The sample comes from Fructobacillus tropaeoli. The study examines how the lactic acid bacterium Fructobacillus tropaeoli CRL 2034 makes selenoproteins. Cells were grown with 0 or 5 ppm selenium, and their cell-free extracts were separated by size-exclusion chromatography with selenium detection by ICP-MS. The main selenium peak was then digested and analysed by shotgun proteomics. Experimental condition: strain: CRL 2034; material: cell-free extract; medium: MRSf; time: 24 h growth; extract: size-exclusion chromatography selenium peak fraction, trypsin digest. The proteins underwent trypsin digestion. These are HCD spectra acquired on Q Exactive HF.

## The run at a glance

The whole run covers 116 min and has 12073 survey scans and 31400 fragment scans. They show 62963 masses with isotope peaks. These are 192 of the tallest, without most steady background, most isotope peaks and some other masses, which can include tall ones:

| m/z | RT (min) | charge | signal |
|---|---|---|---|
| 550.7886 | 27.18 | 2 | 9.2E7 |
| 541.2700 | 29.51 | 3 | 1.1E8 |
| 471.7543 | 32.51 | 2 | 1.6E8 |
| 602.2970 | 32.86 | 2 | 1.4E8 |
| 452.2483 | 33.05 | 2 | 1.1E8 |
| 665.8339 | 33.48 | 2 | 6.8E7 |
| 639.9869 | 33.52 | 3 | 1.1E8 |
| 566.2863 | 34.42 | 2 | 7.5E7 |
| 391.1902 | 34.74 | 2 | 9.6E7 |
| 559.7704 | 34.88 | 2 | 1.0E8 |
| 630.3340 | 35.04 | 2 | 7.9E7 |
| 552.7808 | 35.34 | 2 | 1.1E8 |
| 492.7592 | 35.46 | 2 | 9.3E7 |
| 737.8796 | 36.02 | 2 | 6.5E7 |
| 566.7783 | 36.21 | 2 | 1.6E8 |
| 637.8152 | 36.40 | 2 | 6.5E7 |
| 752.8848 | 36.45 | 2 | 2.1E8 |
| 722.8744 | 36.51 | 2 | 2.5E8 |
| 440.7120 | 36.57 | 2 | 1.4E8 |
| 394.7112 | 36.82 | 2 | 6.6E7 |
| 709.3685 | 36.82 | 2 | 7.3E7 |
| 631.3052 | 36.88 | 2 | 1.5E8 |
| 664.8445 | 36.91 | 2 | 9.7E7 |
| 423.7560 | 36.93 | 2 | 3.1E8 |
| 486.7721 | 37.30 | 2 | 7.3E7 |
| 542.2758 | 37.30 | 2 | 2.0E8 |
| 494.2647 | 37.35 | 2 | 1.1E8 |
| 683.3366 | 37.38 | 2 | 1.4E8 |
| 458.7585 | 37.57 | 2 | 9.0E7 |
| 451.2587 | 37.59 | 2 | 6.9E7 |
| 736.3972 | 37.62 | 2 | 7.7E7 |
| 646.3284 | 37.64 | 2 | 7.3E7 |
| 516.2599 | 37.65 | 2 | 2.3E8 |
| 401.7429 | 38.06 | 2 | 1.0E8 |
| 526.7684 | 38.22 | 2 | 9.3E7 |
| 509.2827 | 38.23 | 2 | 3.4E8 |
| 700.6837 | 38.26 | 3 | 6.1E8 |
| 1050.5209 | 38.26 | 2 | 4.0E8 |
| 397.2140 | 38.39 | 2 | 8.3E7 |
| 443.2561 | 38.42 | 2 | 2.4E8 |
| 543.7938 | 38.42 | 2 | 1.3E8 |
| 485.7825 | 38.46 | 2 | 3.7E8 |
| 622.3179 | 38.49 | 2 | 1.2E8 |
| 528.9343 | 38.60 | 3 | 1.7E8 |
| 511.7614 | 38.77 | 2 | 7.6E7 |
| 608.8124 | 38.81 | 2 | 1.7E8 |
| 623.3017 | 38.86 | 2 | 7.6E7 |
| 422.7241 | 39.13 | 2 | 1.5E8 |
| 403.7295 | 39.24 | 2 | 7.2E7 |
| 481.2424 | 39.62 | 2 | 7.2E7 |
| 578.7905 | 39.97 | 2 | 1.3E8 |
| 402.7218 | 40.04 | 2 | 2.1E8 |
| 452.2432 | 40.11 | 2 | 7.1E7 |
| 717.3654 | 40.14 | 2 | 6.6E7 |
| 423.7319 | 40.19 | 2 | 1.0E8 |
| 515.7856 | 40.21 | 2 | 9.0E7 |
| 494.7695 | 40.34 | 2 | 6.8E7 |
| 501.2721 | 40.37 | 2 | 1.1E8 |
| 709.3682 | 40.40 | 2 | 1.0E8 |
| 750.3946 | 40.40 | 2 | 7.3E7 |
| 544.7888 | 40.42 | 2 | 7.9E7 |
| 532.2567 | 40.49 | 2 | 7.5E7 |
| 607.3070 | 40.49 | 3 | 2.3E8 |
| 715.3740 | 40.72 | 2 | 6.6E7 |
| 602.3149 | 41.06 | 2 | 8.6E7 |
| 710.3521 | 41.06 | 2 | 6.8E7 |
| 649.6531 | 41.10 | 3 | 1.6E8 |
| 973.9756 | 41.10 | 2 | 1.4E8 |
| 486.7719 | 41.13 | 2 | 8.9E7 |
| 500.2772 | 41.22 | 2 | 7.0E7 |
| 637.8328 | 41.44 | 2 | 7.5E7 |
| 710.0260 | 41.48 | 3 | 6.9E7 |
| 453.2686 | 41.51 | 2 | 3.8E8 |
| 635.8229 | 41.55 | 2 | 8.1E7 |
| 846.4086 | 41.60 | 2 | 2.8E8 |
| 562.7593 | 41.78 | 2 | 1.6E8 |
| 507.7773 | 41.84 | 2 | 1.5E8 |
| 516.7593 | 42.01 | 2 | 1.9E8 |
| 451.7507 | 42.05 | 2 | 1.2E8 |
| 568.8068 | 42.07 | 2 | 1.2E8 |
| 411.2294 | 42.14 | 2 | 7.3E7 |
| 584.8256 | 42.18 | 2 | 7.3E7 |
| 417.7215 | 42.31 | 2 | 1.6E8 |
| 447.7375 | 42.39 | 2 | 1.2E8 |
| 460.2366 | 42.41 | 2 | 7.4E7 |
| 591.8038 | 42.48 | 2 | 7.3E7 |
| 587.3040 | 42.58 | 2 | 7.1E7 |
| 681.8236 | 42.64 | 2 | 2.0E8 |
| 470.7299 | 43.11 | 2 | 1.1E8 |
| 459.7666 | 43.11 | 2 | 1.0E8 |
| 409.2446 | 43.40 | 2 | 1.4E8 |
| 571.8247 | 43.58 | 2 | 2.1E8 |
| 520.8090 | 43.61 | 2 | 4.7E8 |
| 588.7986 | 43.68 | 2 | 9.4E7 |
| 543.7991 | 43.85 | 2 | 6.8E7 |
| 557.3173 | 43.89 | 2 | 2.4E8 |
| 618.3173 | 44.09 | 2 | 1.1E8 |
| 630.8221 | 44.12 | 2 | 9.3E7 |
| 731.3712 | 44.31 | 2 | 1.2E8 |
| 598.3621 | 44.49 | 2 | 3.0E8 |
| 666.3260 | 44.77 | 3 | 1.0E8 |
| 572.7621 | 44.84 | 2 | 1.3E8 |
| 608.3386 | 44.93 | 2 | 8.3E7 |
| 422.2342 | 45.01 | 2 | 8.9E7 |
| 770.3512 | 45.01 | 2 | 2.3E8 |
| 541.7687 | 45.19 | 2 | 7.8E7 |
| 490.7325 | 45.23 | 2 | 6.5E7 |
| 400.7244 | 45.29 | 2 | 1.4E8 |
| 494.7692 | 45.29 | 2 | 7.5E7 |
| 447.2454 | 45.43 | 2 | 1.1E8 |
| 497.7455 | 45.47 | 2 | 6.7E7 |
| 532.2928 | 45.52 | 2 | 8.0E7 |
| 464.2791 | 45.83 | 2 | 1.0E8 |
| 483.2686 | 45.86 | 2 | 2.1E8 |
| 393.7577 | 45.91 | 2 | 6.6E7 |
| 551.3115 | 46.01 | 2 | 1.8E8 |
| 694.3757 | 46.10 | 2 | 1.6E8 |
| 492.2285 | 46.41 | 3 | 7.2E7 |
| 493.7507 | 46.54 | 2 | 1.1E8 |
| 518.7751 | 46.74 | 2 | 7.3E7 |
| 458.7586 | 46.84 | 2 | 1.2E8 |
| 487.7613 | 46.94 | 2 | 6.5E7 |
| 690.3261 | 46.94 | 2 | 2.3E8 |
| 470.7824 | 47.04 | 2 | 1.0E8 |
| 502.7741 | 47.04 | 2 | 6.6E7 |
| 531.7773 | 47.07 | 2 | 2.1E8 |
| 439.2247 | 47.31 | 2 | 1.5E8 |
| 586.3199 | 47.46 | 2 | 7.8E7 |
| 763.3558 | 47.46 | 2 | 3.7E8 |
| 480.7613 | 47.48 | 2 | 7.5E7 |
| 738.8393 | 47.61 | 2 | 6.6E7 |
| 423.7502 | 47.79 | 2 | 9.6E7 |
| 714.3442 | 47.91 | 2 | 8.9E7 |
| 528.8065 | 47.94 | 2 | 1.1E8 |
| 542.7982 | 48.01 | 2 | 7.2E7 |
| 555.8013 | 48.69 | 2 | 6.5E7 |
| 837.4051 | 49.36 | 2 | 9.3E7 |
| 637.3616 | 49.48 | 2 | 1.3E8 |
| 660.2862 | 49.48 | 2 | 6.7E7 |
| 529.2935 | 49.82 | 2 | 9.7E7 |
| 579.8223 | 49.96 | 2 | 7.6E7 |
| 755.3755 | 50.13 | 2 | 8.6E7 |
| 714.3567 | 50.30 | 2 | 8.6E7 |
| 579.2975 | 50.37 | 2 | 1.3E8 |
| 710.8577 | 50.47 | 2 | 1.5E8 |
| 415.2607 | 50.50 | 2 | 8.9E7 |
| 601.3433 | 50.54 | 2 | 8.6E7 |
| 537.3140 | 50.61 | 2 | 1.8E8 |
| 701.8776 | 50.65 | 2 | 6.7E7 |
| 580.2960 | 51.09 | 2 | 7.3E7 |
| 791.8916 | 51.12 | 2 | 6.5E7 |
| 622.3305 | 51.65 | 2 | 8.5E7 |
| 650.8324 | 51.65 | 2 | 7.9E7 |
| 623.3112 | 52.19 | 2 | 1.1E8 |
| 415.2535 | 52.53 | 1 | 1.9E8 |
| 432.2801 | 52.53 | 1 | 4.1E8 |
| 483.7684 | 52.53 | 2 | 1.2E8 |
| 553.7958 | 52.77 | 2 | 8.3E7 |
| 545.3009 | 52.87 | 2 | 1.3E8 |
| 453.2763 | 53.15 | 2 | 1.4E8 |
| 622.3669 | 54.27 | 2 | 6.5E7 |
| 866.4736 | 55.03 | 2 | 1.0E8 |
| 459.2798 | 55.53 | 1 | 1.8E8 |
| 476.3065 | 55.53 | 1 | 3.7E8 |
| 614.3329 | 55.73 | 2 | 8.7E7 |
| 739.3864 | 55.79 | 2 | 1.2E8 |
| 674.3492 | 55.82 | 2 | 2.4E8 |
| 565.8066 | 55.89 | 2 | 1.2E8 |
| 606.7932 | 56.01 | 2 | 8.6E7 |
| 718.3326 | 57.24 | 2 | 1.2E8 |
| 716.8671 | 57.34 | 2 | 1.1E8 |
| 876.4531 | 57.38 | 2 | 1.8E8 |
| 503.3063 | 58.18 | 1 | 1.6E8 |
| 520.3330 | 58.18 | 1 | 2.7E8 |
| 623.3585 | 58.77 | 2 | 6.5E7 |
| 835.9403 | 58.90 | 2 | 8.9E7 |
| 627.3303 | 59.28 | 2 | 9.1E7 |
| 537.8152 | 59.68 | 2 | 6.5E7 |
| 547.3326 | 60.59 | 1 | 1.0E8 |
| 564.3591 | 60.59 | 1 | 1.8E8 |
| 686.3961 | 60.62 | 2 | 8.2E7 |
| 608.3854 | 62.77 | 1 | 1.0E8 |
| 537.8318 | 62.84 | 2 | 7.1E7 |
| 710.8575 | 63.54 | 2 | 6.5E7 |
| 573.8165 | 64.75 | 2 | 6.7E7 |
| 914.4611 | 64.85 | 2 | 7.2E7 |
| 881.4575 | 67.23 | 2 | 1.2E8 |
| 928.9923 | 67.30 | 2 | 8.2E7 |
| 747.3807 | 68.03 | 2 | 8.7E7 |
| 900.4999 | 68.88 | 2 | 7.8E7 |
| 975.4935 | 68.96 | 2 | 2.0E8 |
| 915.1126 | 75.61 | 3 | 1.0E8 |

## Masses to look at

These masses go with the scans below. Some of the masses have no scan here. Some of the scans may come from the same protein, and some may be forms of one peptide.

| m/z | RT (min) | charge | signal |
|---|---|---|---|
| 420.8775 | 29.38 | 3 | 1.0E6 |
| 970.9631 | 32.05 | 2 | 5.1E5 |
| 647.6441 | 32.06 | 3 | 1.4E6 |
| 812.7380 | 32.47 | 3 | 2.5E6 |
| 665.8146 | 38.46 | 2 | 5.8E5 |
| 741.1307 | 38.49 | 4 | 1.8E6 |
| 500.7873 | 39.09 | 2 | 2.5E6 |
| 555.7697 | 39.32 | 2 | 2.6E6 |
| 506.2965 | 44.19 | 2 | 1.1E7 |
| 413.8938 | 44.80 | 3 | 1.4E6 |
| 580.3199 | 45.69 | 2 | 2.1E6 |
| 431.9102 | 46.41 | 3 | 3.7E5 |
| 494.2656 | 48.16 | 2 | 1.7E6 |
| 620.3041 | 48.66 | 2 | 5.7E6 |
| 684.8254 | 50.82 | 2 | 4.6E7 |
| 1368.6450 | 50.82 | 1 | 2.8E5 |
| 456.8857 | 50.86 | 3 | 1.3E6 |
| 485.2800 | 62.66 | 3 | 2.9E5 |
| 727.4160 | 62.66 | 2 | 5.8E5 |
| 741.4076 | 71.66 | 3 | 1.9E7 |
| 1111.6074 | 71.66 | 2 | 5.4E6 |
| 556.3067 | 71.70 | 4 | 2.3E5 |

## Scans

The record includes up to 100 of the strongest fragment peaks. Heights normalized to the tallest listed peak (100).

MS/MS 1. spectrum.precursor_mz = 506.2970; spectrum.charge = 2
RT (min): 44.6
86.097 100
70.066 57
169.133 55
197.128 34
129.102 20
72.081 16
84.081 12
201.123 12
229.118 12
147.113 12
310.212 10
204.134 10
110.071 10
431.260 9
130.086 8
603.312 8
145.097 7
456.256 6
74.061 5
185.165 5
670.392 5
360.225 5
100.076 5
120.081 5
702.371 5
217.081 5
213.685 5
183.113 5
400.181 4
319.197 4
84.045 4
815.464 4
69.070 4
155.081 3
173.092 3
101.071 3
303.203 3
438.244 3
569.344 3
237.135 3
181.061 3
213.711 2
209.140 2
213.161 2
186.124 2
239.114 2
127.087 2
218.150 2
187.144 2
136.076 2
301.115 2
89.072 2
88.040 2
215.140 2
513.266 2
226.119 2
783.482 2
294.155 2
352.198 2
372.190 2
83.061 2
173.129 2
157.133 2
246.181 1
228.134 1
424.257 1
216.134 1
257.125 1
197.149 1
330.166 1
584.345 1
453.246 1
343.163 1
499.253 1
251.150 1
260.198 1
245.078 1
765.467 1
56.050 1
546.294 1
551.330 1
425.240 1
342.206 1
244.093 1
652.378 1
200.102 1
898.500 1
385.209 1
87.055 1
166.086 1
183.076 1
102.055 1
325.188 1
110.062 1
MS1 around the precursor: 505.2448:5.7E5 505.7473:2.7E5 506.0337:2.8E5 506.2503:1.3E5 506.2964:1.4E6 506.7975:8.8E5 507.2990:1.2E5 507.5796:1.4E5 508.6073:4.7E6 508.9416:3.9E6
Interpreted peaks:
  86.097 Imm-L/I
  70.066 Imm-P
  169.133 a2
  197.128 b2
  129.102 y1-H2O
  72.081 Imm-V
  84.081 Imm-K-NH3
  147.113 y1
  310.212 b3
  204.134 y2
  431.260 y5
  130.086 y1-NH3
  603.312 y7
  185.165 int VL-CO
  360.225 y4
  702.371 y8
  815.464 y9
  303.203 y3
  213.161 int VL
  186.124 y2-H2O
  301.115 int GDAG
  88.040 Imm-D
  228.134 int AGV
  216.134 y5²⁺
  343.163 int VGDA
  546.294 y6
  244.093 int GDA
  385.209 int LVGD
Possible identities:
* PVLVGDAGVGK [0.99]
Protein: ATP-binding subunit ClpA (ClpA) (FTRO_0080070, A0A3F3H4L1)
Probably co-isolated: IDLTLHTAK (2+, m/z 506.30): y2 218.150, b2 229.118, y3 319.197, y4 456.256, y5 569.344, y6 670.392, y8 898.500

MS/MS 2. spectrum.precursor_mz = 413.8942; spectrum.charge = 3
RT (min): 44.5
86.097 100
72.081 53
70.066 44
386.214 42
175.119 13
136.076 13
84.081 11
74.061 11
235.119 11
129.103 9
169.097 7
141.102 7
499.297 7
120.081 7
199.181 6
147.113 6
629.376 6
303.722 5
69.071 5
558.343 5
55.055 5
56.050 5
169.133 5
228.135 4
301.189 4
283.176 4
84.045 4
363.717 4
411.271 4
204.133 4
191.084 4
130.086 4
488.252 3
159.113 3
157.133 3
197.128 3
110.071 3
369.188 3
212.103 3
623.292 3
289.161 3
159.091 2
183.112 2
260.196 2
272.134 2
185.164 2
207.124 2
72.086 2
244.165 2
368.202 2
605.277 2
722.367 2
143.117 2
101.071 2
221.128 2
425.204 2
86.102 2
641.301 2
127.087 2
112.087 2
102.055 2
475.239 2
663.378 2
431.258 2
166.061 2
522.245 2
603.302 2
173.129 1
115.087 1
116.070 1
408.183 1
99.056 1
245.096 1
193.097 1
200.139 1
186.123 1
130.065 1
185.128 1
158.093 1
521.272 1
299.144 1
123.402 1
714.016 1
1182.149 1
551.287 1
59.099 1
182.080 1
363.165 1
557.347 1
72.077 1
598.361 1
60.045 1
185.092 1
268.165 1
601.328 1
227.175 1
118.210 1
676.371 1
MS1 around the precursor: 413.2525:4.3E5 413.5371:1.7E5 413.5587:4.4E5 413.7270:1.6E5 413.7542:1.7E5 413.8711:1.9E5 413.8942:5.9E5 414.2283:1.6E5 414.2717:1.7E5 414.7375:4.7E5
Interpreted peaks:
  86.097 Imm-L/I
  72.081 Imm-V
  70.066 Imm-P
  386.214 y3
  175.119 y1
  74.061 Imm-T
  235.119 b2
  499.297 y4
  120.081 Imm-F
  110.071 Imm-H
  369.188 y3-NH3
  212.103 int PN
  623.292 b6-H2O
  289.161 y2
  272.134 y2-NH3
  207.124 a2
  368.202 y3-H2O
  722.367 b7-H2O
  641.301 b6
  112.087 Imm-R-NH3
  522.245 b5-H2O
  158.093 y1-NH3
  598.361 y5
Possible identities:
* PHFGTTVIPNR isolated at M+1 [0.90]
Protein: DNA-directed RNA polymerase subunit beta (rpoB, A0A3F3HHE0)

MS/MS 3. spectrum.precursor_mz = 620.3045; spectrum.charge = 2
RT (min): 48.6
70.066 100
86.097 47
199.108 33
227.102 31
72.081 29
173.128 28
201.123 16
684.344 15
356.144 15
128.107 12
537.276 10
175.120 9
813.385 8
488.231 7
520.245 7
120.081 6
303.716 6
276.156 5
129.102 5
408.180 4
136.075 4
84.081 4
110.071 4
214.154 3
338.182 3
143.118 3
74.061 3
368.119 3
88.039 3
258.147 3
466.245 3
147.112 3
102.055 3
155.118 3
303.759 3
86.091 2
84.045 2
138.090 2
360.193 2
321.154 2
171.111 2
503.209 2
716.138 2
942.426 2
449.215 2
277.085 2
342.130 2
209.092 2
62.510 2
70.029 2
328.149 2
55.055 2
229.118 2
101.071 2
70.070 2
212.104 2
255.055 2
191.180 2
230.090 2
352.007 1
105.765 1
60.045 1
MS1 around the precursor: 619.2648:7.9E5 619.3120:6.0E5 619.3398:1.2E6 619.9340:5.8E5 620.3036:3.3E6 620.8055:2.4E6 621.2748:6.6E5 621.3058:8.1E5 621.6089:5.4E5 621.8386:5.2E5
Interpreted peaks:
  70.066 Imm-P
  199.108 int TP
  227.102 int PE
  72.081 Imm-V
  173.128 a2
  201.123 b2
  684.344 y5
  356.144 int PEE
  537.276 y4
  175.120 y1
  813.385 y6
  520.245 y8²⁺
  120.081 Imm-F
  136.075 Imm-Y
  338.182 y2
  74.061 Imm-T
  466.245 y3
  102.055 Imm-E
  84.045 Imm-E-H2O
  321.154 y2-NH3
  171.111 int TP-CO
  503.209 int PEEF
  942.426 y7
  449.215 y3-NH3
  209.092 int PE-H2O
  328.149 int TPE
  101.071 Imm-Q
Possible identities:
* VTPEEFAQYR [0.99]
Protein: ATP-binding subunit ClpA (ClpA) (FTRO_0080070, A0A3F3H4L1)

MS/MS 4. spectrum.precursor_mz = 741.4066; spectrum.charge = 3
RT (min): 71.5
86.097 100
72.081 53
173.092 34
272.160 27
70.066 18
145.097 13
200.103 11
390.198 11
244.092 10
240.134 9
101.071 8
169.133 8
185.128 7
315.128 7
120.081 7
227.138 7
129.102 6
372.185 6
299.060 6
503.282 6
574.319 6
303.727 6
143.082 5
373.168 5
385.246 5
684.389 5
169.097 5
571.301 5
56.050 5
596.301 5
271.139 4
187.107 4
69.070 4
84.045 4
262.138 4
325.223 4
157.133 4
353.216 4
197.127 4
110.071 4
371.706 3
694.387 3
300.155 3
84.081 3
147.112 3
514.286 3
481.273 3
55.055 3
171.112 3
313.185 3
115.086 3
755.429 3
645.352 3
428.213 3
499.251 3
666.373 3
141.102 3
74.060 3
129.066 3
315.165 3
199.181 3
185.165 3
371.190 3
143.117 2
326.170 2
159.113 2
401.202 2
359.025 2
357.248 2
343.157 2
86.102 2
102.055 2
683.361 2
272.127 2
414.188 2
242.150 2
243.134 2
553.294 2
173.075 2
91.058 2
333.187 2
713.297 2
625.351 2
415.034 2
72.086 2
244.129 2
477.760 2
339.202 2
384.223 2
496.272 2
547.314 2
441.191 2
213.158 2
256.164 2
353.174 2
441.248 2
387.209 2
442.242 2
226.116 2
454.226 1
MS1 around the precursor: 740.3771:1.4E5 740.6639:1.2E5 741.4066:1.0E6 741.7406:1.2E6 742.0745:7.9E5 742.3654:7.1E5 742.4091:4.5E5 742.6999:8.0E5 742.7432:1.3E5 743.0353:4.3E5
Interpreted peaks:
  86.097 Imm-L/I
  72.081 Imm-V
  173.092 b2
  272.160 b3
  70.066 Imm-P
  145.097 a2
  200.103 int AQ
  390.198 y3
  244.092 int QD
  240.134 int PAA
  101.071 Imm-Q
  169.133 int VP-CO
  185.128 int LA
  315.128 int AAGD
  129.102 y1-H2O
  372.185 y3-H2O
  503.282 y4
  574.319 y5
  143.082 int AA
  373.168 y3-NH3
  385.246 b4
  684.389 b7
  169.097 int PA
  571.301 b6
  596.301 int PAAIQD
  271.139 int AQA
  84.045 Imm-E-H2O
  262.138 y2
  157.133 int LA-CO
  353.216 int PAAI
  197.127 int VP
  371.706 y7²⁺
  300.155 int IEG
  84.081 Imm-K-NH3
  147.112 y1
  514.286 b5
  481.273 int PAAIQ
  171.112 int AV
  313.185 int LAQ
  115.086 int AA-CO
  755.429 b8
  645.352 y6
  428.213 int AIQD
  666.373 b7-H2O
  141.102 int PA-CO
  74.060 y1²⁺
  129.066 int AG
  185.165 int VI-CO
  371.190 int EGLA
  143.117 int AV-CO
  357.248 a4
  102.055 Imm-E
  242.150 int IQ
  243.134 int IE
  553.294 b6-H2O
  244.129 y2-H2O
  339.202 int VPAA
  384.223 int LAQA
  496.272 b5-H2O
  213.158 int VI
  256.164 int AIA
Possible identities:
* TAVIEGLAQAIAAGDVPAAIQDK [0.99]
Protein: ATP-binding subunit ClpA (ClpA) (FTRO_0080070, A0A3F3H4L1)

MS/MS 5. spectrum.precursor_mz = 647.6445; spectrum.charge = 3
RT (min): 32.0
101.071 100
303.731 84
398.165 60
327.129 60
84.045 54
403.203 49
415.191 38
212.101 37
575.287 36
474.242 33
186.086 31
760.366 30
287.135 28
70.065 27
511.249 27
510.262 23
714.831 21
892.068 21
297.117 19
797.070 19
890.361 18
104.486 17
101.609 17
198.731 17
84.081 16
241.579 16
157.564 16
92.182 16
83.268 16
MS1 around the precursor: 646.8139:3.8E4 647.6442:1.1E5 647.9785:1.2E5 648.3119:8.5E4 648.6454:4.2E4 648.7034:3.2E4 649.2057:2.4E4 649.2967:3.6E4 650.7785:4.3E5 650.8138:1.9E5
Interpreted peaks:
  101.071 a1
  398.165 b4-NH3
  327.129 int PND
  84.045 Imm-Q-NH3
  403.203 y4
  415.191 b4
  212.101 b2-H2O
  575.287 y6
  474.242 y5
  186.086 int GQ
  760.366 y8
  287.135 b3
  70.065 Imm-P
  511.249 b5-NH3
  510.262 b5-H2O
Possible identities:
* QTGQLPNDAQQGQTAGNGR [0.90]
Protein: ATP-binding subunit ClpA (ClpA) (FTRO_0080070, A0A3F3H4L1)

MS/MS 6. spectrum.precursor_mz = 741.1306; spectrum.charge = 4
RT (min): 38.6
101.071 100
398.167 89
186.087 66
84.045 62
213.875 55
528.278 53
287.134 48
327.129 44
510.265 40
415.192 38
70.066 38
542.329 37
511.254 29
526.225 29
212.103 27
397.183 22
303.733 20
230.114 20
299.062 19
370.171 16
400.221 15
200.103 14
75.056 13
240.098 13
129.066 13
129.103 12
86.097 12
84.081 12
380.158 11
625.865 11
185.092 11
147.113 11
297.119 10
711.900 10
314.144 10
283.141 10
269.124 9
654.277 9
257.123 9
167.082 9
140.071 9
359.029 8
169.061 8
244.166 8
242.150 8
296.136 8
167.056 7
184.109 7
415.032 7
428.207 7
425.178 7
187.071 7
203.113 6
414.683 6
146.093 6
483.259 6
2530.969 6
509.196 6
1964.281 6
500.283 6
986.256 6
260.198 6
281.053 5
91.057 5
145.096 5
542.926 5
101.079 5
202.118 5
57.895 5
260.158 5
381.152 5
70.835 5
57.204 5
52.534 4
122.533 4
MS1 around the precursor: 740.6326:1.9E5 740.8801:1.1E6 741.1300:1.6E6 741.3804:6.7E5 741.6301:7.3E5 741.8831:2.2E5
Interpreted peaks:
  101.071 a1
  398.167 b4-NH3
  186.087 int GQ
  84.045 Imm-Q-NH3
  528.278 b5
  287.134 b3
  327.129 int PND
  510.265 b5-H2O
  415.192 b4
  70.066 Imm-P
  542.329 y5
  511.254 b5-NH3
  526.225 int PNDAQ
  212.103 b2-H2O
  397.183 b4-H2O
  230.114 b2
  400.221 int TGQL
  200.103 int AQ
  129.066 int AG
  129.103 y1-H2O
  86.097 Imm-L/I
  84.081 Imm-K-NH3
  625.865 y12²⁺
  147.113 y1
  711.900 y14²⁺
  314.144 int QQG
  283.141 int PGQ
  269.124 b3-H2O
  257.123 int QQ
  242.150 int QL
  187.071 int DA
  500.283 a5
  260.198 y2
  202.118 a2
Possible identities:
* QTGQLPNDAQQGQTAGN[+0.9840]GRPQAAKPGQIK isolated at M+1 [0.85]
Protein: ATP-binding subunit ClpA (ClpA) (FTRO_0080070, A0A3F3H4L1)

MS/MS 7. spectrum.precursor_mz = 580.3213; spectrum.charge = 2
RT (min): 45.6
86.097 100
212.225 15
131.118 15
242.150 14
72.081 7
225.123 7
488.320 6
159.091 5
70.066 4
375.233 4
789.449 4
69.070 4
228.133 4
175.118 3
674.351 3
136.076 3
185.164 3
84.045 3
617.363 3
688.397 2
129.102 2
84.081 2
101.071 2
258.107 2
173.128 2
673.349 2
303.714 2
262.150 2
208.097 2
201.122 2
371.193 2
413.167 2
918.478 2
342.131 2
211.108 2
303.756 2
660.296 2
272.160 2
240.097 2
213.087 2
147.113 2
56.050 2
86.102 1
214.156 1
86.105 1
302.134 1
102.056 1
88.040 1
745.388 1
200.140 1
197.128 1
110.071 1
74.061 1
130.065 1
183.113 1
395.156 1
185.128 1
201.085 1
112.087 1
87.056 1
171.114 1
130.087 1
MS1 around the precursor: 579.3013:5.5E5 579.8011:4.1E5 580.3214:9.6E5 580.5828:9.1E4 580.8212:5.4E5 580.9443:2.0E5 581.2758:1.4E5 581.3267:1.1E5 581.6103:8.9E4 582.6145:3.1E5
Interpreted peaks:
  86.097 Imm-L/I
  242.150 b2
  225.123 b2-NH3
  488.320 y4
  375.233 y3
  789.449 y7
  175.118 y1
  84.045 Imm-E-H2O
  617.363 y5
  688.397 y6
  101.071 Imm-Q
  258.107 int QE
  173.128 int LS-CO
  262.150 y2
  201.122 int LS
  371.193 b3
  918.478 y8
  240.097 int QE-H2O
  214.156 a2
  302.134 int ETA
  102.056 Imm-E
  74.061 Imm-T
  183.113 int LS-H2O
  201.085 int AE
  112.087 Imm-R-NH3
Possible identities:
* IQETAEILSR [0.99]
Protein: ATP-binding subunit ClpA (ClpA) (FTRO_0080070, A0A3F3H4L1)

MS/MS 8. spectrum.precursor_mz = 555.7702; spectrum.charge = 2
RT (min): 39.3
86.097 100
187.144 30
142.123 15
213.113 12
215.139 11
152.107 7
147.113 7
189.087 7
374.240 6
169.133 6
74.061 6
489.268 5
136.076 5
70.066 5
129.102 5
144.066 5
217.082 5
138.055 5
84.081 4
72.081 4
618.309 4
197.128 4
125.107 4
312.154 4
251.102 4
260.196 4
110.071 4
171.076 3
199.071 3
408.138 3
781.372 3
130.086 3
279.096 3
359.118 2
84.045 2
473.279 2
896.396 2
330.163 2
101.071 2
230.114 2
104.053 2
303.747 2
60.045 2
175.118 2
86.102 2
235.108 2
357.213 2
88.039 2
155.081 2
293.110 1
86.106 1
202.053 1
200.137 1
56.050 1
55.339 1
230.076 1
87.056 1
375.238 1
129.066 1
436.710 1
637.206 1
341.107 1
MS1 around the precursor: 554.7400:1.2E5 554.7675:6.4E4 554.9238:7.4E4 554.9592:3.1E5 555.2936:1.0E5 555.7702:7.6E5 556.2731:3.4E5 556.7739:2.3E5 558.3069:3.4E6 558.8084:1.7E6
Interpreted peaks:
  86.097 Imm-L/I
  187.144 a2
  215.139 b2
  147.113 y1
  189.087 int TD-CO
  374.240 y3
  74.061 Imm-T
  489.268 y4
  136.076 Imm-Y
  129.102 y1-H2O
  217.082 int TD
  84.081 Imm-K-NH3
  618.309 y5
  197.128 b2-H2O
  312.154 b3-H2O
  251.102 int DY-CO
  260.196 y2
  199.071 int TD-H2O
  408.138 int DYE
  781.372 y6
  130.086 y1-NH3
  279.096 int DY
  359.118 int EDN
  84.045 Imm-E-H2O
  896.396 y7
  330.163 b3
  357.213 y3-NH3
  88.039 Imm-D
  230.076 int DN
  87.056 Imm-N
  341.107 int EDN-H2O
Possible identities:
* LTDYEDNIK [0.99]
Protein: Acetylornithine deacetylase/Succinyl-diaminopimelate desuccinylase or related deacylase (ArgE) (R53137_KAKDMLNK_01080, A0ABN9YUE8)

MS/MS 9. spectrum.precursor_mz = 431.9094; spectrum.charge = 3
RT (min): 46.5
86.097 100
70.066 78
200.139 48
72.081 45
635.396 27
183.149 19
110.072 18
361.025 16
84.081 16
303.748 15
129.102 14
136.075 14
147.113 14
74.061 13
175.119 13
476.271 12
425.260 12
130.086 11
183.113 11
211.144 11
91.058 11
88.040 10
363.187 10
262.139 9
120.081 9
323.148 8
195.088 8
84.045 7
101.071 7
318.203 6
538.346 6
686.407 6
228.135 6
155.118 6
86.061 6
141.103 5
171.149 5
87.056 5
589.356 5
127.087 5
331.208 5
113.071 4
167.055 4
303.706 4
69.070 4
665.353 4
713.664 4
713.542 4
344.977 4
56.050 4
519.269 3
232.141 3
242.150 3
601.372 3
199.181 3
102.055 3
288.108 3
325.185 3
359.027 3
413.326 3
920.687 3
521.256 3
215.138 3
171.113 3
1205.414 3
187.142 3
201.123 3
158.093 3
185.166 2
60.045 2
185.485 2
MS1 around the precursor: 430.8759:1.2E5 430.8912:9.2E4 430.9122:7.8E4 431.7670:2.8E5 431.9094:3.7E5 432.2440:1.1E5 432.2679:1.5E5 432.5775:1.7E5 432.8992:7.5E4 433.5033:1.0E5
Interpreted peaks:
  86.097 Imm-L/I
  70.066 Imm-P
  110.072 Imm-H
  84.081 Imm-K-NH3
  129.102 y1-H2O
  147.113 y1
  74.061 y1²⁺
  476.271 y4
  130.086 y1-NH3
  88.040 Imm-D
  363.187 y3
  262.139 y2
  323.148 b3
  195.088 b2
  84.045 Imm-Q-NH3
  101.071 Imm-Q
  686.407 y6
  589.356 y5
  519.269 b5-H2O
Possible identities:
* GHQITAPLLTDK [0.99]
Protein: Acetylornithine deacetylase/Succinyl-diaminopimelate desuccinylase or related deacylase (ArgE) (R53137_KAKDMLNK_01080, A0ABN9YUE8)

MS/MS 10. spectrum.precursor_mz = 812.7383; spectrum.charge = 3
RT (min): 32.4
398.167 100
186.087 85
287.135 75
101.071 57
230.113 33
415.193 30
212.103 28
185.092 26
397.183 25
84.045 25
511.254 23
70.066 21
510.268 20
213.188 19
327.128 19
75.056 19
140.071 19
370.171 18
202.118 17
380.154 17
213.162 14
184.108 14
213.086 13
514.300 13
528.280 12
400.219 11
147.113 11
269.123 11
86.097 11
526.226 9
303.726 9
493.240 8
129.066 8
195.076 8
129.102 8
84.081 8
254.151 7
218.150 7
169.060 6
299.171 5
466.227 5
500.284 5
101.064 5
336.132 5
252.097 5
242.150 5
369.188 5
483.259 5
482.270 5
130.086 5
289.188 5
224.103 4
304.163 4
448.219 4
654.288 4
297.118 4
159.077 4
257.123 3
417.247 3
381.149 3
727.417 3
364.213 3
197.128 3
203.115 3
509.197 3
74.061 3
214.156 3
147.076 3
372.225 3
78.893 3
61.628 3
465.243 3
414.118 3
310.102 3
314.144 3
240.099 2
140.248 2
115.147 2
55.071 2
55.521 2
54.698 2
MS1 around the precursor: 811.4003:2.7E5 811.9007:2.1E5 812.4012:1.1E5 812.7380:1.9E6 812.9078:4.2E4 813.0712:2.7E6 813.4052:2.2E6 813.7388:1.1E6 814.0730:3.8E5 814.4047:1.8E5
Interpreted peaks:
  398.167 b4-NH3
  186.087 int GQ
  287.135 b3
  101.071 a1
  230.113 b2
  415.193 b4
  212.103 b2-H2O
  397.183 b4-H2O
  84.045 Imm-Q-NH3
  511.254 b5-NH3
  70.066 Imm-P
  510.268 b5-H2O
  327.128 int PND
  202.118 a2
  213.086 b2-NH3
  514.300 y5
  528.280 b5
  400.219 y4-NH3
  147.113 y1
  269.123 b3-H2O
  86.097 Imm-L/I
  526.226 int PNDAQ
  129.066 int AG
  129.102 y1-H2O
  84.081 Imm-K-NH3
  218.150 y2
  299.171 int GQL
  500.284 a5
  101.064 y2-NH3²⁺
  242.150 int QL
  130.086 y1-NH3
  289.188 y3
  654.288 int PNDAQQ
  159.077 int TG
  257.123 int QQ
  417.247 y4
  727.417 y7
  364.213 y7²⁺
  74.061 y1²⁺
  214.156 int QL-CO
  314.144 int QQG
Possible identities:
* QTGQLPNDAQQGQTAGNGRPQAAK [0.90]
Protein: ATP-binding subunit ClpA (ClpA) (FTRO_0080070, A0A3F3H4L1)

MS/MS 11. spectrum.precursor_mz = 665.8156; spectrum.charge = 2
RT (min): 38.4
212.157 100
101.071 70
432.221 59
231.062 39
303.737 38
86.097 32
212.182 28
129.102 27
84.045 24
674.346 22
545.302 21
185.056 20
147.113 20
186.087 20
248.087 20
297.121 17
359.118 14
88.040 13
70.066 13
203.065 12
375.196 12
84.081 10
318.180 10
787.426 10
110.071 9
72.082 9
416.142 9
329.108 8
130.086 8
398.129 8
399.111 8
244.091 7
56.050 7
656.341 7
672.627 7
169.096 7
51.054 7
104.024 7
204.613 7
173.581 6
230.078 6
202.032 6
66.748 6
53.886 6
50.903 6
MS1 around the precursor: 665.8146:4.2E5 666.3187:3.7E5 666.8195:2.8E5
Interpreted peaks:
  101.071 Imm-Q
  432.221 y5
  231.062 b2
  86.097 Imm-L/I
  129.102 y1-H2O
  84.045 Imm-E-H2O
  674.346 y7
  545.302 y6
  147.113 y1
  359.118 b3
  88.040 a1
  203.065 a2
  375.196 y4
  84.081 Imm-K-NH3
  318.180 y3
  787.426 y8
  416.142 b4
  130.086 y1-NH3
  398.129 b4-H2O
  399.111 b4-NH3
  656.341 y7-H2O
Possible identities:
* DDQGQIELGGGNK [0.99]
Protein: Acetylornithine deacetylase/Succinyl-diaminopimelate desuccinylase or related deacylase (ArgE) (R53137_KAKDMLNK_01080, A0ABN9YUE8)

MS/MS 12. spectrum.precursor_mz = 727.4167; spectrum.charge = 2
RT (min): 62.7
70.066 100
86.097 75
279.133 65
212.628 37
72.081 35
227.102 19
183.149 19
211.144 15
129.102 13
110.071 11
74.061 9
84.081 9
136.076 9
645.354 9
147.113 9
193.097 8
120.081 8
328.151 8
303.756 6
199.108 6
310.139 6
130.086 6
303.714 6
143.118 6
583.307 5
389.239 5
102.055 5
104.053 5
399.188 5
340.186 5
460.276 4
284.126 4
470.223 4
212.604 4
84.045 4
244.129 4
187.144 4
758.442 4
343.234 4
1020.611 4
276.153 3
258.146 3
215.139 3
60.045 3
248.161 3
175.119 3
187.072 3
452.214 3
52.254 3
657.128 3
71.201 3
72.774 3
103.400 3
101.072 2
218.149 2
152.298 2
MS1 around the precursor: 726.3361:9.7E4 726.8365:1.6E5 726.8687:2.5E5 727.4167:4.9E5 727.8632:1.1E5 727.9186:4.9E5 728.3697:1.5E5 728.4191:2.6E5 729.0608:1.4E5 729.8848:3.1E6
Interpreted peaks:
  70.066 Imm-P
  86.097 Imm-L/I
  227.102 int PE
  183.149 a2
  211.144 b2
  129.102 y1-H2O
  74.061 Imm-T
  84.081 Imm-K-NH3
  645.354 y6
  147.113 y1
  328.151 int PET
  199.108 int PE-CO
  310.139 int PET-H2O
  130.086 y1-NH3
  583.307 b6
  389.239 y3
  102.055 Imm-E
  399.188 int PETA
  340.186 b3
  460.276 y4
  470.223 int PETAA
  84.045 Imm-E-H2O
  244.129 int TAA
  758.442 y7
  276.153 y2
  258.146 y2-H2O
  101.072 Imm-Q
Possible identities:
* LPETAALLGQALEK [0.99]
Protein: Acetylornithine deacetylase/Succinyl-diaminopimelate desuccinylase or related deacylase (ArgE) (R53137_KAKDMLNK_01080, A0ABN9YUE8)

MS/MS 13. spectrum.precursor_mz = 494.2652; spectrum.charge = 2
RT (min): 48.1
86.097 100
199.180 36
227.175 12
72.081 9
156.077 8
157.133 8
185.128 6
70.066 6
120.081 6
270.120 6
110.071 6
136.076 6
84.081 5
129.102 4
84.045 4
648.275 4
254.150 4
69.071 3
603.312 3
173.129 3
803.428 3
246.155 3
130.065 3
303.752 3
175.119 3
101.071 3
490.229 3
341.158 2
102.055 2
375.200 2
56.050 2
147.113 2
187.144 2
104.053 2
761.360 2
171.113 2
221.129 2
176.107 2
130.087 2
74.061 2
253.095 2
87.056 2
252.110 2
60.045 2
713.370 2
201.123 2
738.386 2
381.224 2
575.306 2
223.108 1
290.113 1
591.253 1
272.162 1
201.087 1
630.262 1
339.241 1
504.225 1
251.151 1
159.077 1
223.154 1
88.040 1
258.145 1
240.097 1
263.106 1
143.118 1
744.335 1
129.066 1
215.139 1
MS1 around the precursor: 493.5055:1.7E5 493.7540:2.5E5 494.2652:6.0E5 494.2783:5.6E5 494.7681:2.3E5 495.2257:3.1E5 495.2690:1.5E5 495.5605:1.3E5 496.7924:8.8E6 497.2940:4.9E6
Interpreted peaks:
  86.097 Imm-L/I
  199.180 a2
  227.175 b2
  156.077 y1
  270.120 y2
  110.071 Imm-H
  136.076 Imm-Y
  648.275 y6
  341.158 y3
  761.360 y7
  171.113 int IG
  253.095 y2-NH3
  87.056 Imm-N
  252.110 y2-H2O
  60.045 Imm-S
  591.253 y5
  630.262 y6-H2O
  504.225 y4
  258.145 int IGS
  143.118 int IG-CO
  744.335 y7-NH3
Possible identities:
* LIIGSYANH [0.99]
Protein: Acetylornithine deacetylase/Succinyl-diaminopimelate desuccinylase or related deacylase (ArgE) (R53137_KAKDMLNK_01080, A0ABN9YUE8)

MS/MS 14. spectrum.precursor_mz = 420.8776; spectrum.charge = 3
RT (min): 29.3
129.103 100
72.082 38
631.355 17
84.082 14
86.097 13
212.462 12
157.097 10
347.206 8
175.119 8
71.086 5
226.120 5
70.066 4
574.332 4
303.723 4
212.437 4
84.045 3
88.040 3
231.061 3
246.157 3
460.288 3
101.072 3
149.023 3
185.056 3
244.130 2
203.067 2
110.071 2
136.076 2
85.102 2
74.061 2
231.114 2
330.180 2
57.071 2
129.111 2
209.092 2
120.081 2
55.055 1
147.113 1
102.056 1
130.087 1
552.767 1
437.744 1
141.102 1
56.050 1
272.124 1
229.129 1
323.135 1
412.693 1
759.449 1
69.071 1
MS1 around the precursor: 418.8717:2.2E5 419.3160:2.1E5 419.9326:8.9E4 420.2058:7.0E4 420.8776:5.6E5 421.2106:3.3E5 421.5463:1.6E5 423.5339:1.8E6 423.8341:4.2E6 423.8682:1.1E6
Interpreted peaks:
  129.103 a2
  72.082 Imm-V
  631.355 y6
  84.082 Imm-K-NH3
  86.097 Imm-L/I
  157.097 b2
  347.206 y3
  175.119 y1
  574.332 y5
  88.040 Imm-D
  231.061 int DD
  246.157 y2
  460.288 y4
  244.130 a3
  203.067 int DD-CO
  74.061 Imm-T
  330.180 y3-NH3
  552.767 y10²⁺
  437.744 y8²⁺
  272.124 b3
  229.129 y2-NH3
  759.449 y7
Possible identities:
* GVDDDKGNITAR [0.99]
Protein: Acetylornithine deacetylase/Succinyl-diaminopimelate desuccinylase or related deacylase (ArgE) (R53137_KAKDMLNK_01080, A0ABN9YUE8)

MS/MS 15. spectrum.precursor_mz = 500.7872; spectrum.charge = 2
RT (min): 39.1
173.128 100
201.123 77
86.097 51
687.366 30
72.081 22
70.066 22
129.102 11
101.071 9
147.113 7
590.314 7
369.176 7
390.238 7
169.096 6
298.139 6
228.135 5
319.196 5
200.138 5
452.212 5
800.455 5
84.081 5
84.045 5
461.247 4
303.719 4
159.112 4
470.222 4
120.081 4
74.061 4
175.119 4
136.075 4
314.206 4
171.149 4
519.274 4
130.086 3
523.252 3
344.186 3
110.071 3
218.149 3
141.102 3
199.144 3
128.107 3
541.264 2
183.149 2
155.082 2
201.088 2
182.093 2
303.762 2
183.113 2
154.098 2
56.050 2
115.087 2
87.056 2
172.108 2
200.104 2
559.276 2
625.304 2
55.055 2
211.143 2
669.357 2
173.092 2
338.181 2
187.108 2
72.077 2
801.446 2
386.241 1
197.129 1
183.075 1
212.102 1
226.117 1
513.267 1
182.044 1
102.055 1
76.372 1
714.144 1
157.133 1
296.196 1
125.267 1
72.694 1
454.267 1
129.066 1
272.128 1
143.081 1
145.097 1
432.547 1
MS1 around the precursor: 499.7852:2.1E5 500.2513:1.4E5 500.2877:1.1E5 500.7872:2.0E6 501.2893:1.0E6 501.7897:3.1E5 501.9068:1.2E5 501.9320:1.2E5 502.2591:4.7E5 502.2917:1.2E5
Interpreted peaks:
  173.128 a2
  201.123 b2
  86.097 Imm-L/I
  687.366 y7
  72.081 Imm-V
  70.066 Imm-P
  129.102 y1-H2O
  147.113 y1
  590.314 y6
  369.176 int PAEA
  390.238 y4
  169.096 int PA
  298.139 int PAE
  319.196 y3
  200.138 y2-H2O
  800.455 y8
  84.081 Imm-K-NH3
  84.045 Imm-E-H2O
  470.222 int PAEAT
  74.061 a1
  314.206 b3
  519.274 y5
  130.086 y1-NH3
  344.186 y7²⁺
  218.149 y2
  141.102 int PA-CO
  541.264 int PAEATA
  183.149 int LP-CO
  155.082 int AT-H2O
  201.088 int AE
  183.113 b2-H2O
  211.143 int LP
  669.357 y7-H2O
  173.092 int AT
  183.075 int AE-H2O
  102.055 Imm-E
  296.196 b3-H2O
  145.097 int AT-CO
Possible identities:
* TVLPAEATAK [0.99]
Protein: Acetylornithine deacetylase/Succinyl-diaminopimelate desuccinylase or related deacylase (ArgE) (R53137_KAKDMLNK_01080, A0ABN9YUE8)

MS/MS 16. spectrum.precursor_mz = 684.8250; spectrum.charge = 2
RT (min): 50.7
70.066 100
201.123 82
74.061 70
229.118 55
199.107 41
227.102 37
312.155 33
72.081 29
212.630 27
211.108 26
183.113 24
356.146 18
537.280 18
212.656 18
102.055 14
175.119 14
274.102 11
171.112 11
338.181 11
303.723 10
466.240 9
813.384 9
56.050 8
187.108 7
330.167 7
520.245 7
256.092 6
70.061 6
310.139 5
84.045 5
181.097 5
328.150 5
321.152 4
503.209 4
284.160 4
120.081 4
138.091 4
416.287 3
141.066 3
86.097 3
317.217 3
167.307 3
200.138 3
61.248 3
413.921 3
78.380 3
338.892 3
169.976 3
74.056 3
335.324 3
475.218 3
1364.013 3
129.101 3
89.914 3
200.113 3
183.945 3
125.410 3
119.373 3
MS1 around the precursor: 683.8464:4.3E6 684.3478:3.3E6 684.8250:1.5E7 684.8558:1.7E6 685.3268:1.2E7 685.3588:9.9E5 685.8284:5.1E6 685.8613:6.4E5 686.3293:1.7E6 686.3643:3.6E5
Against scan 3, the neutral mass is about 129.04 Da heavier. Recurring here: scan 3's y1, y2, y3, y4, y6 and y8²⁺. Moved by the same mass: that scan's b2 to 330.167 (b3 here).
Interpreted peaks:
  70.066 Imm-P
  201.123 a2
  74.061 Imm-T
  229.118 b2
  199.107 int TP
  227.102 int PE
  312.155 b3-H2O
  72.081 Imm-V
  211.108 b2-H2O
  356.146 int PEE
  537.280 y4
  102.055 a1
  175.119 y1
  171.112 int TP-CO
  338.181 y2
  466.240 y3
  813.384 y6
  330.167 b3
  520.245 y8²⁺
  310.139 int TPE-H2O
  84.045 Imm-E-H2O
  181.097 int TP-H2O
  328.150 int TPE
  321.152 y2-NH3
  503.209 int PEEF
  120.081 Imm-F
  200.113 int TP 13C
Possible identities:
* EVTPEEFAQYR [0.99]
Protein: ATP-binding subunit ClpA (ClpA) (FTRO_0080070, A0A3F3H4L1)

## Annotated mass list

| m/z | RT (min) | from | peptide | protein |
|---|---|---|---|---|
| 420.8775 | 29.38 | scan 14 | GVDDDKGNITAR | Acetylornithine deacetylase/Succinyl-diaminopimelate desuccinylase or related deacylase (ArgE) (A0ABN9YUE8) |
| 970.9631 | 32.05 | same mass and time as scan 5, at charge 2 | QTGQLPNDAQQGQTAGNGR | ATP-binding subunit ClpA (ClpA) (A0A3F3H4L1) |
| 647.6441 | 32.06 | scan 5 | QTGQLPNDAQQGQTAGNGR | ATP-binding subunit ClpA (ClpA) (A0A3F3H4L1) |
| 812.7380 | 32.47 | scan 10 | QTGQLPNDAQQGQTAGNGRPQAAK | ATP-binding subunit ClpA (ClpA) (A0A3F3H4L1) |
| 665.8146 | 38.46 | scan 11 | DDQGQIELGGGNK | Acetylornithine deacetylase/Succinyl-diaminopimelate desuccinylase or related deacylase (ArgE) (A0ABN9YUE8) |
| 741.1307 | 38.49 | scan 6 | QTGQLPNDAQQGQTAGN[+0.9840]GRPQAAKPGQIK isolated at M+1 | ATP-binding subunit ClpA (ClpA) (A0A3F3H4L1) |
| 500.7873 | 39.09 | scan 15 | TVLPAEATAK | Acetylornithine deacetylase/Succinyl-diaminopimelate desuccinylase or related deacylase (ArgE) (A0ABN9YUE8) |
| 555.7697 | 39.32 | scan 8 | LTDYEDNIK | Acetylornithine deacetylase/Succinyl-diaminopimelate desuccinylase or related deacylase (ArgE) (A0ABN9YUE8) |
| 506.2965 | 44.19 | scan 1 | PVLVGDAGVGK | ATP-binding subunit ClpA (ClpA) (A0A3F3H4L1) |
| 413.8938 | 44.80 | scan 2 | PHFGTTVIPNR isolated at M+1 | rpoB |
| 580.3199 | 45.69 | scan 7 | IQETAEILSR | ATP-binding subunit ClpA (ClpA) (A0A3F3H4L1) |
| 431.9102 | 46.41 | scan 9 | GHQITAPLLTDK | Acetylornithine deacetylase/Succinyl-diaminopimelate desuccinylase or related deacylase (ArgE) (A0ABN9YUE8) |
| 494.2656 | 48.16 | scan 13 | LIIGSYANH | Acetylornithine deacetylase/Succinyl-diaminopimelate desuccinylase or related deacylase (ArgE) (A0ABN9YUE8) |
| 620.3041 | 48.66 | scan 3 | VTPEEFAQYR | ATP-binding subunit ClpA (ClpA) (A0A3F3H4L1) |
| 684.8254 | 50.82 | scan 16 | EVTPEEFAQYR | ATP-binding subunit ClpA (ClpA) (A0A3F3H4L1) |
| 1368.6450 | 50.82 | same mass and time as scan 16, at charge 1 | EVTPEEFAQYR | ATP-binding subunit ClpA (ClpA) (A0A3F3H4L1) |
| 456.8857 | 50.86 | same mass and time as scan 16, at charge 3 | EVTPEEFAQYR | ATP-binding subunit ClpA (ClpA) (A0A3F3H4L1) |
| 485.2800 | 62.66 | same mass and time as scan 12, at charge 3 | LPETAALLGQALEK | Acetylornithine deacetylase/Succinyl-diaminopimelate desuccinylase or related deacylase (ArgE) (A0ABN9YUE8) |
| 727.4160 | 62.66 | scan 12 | LPETAALLGQALEK | Acetylornithine deacetylase/Succinyl-diaminopimelate desuccinylase or related deacylase (ArgE) (A0ABN9YUE8) |
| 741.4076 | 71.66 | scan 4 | TAVIEGLAQAIAAGDVPAAIQDK | ATP-binding subunit ClpA (ClpA) (A0A3F3H4L1) |
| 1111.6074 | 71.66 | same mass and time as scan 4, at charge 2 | TAVIEGLAQAIAAGDVPAAIQDK | ATP-binding subunit ClpA (ClpA) (A0A3F3H4L1) |
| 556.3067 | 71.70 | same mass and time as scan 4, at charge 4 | TAVIEGLAQAIAAGDVPAAIQDK | ATP-binding subunit ClpA (ClpA) (A0A3F3H4L1) |

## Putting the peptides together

- Scans 1, 3, 4, 5, 6, 7, 10 and 16: 8 peptides of ATP-binding subunit ClpA (ClpA) (FTRO_0080070, A0A3F3H4L1). These scans cover residues 43-82, 113-122 and 128-161 of its 720 residues.
- Scans 8, 9, 11, 12, 13, 14 and 15: 7 peptides of Acetylornithine deacetylase/Succinyl-diaminopimelate desuccinylase or related deacylase (ArgE) (R53137_KAKDMLNK_01080, A0ABN9YUE8). These scans cover residues 28-41, 106-117, 174-186, 265-276, 307-316, 425-433 and 437-445 of its 445 residues.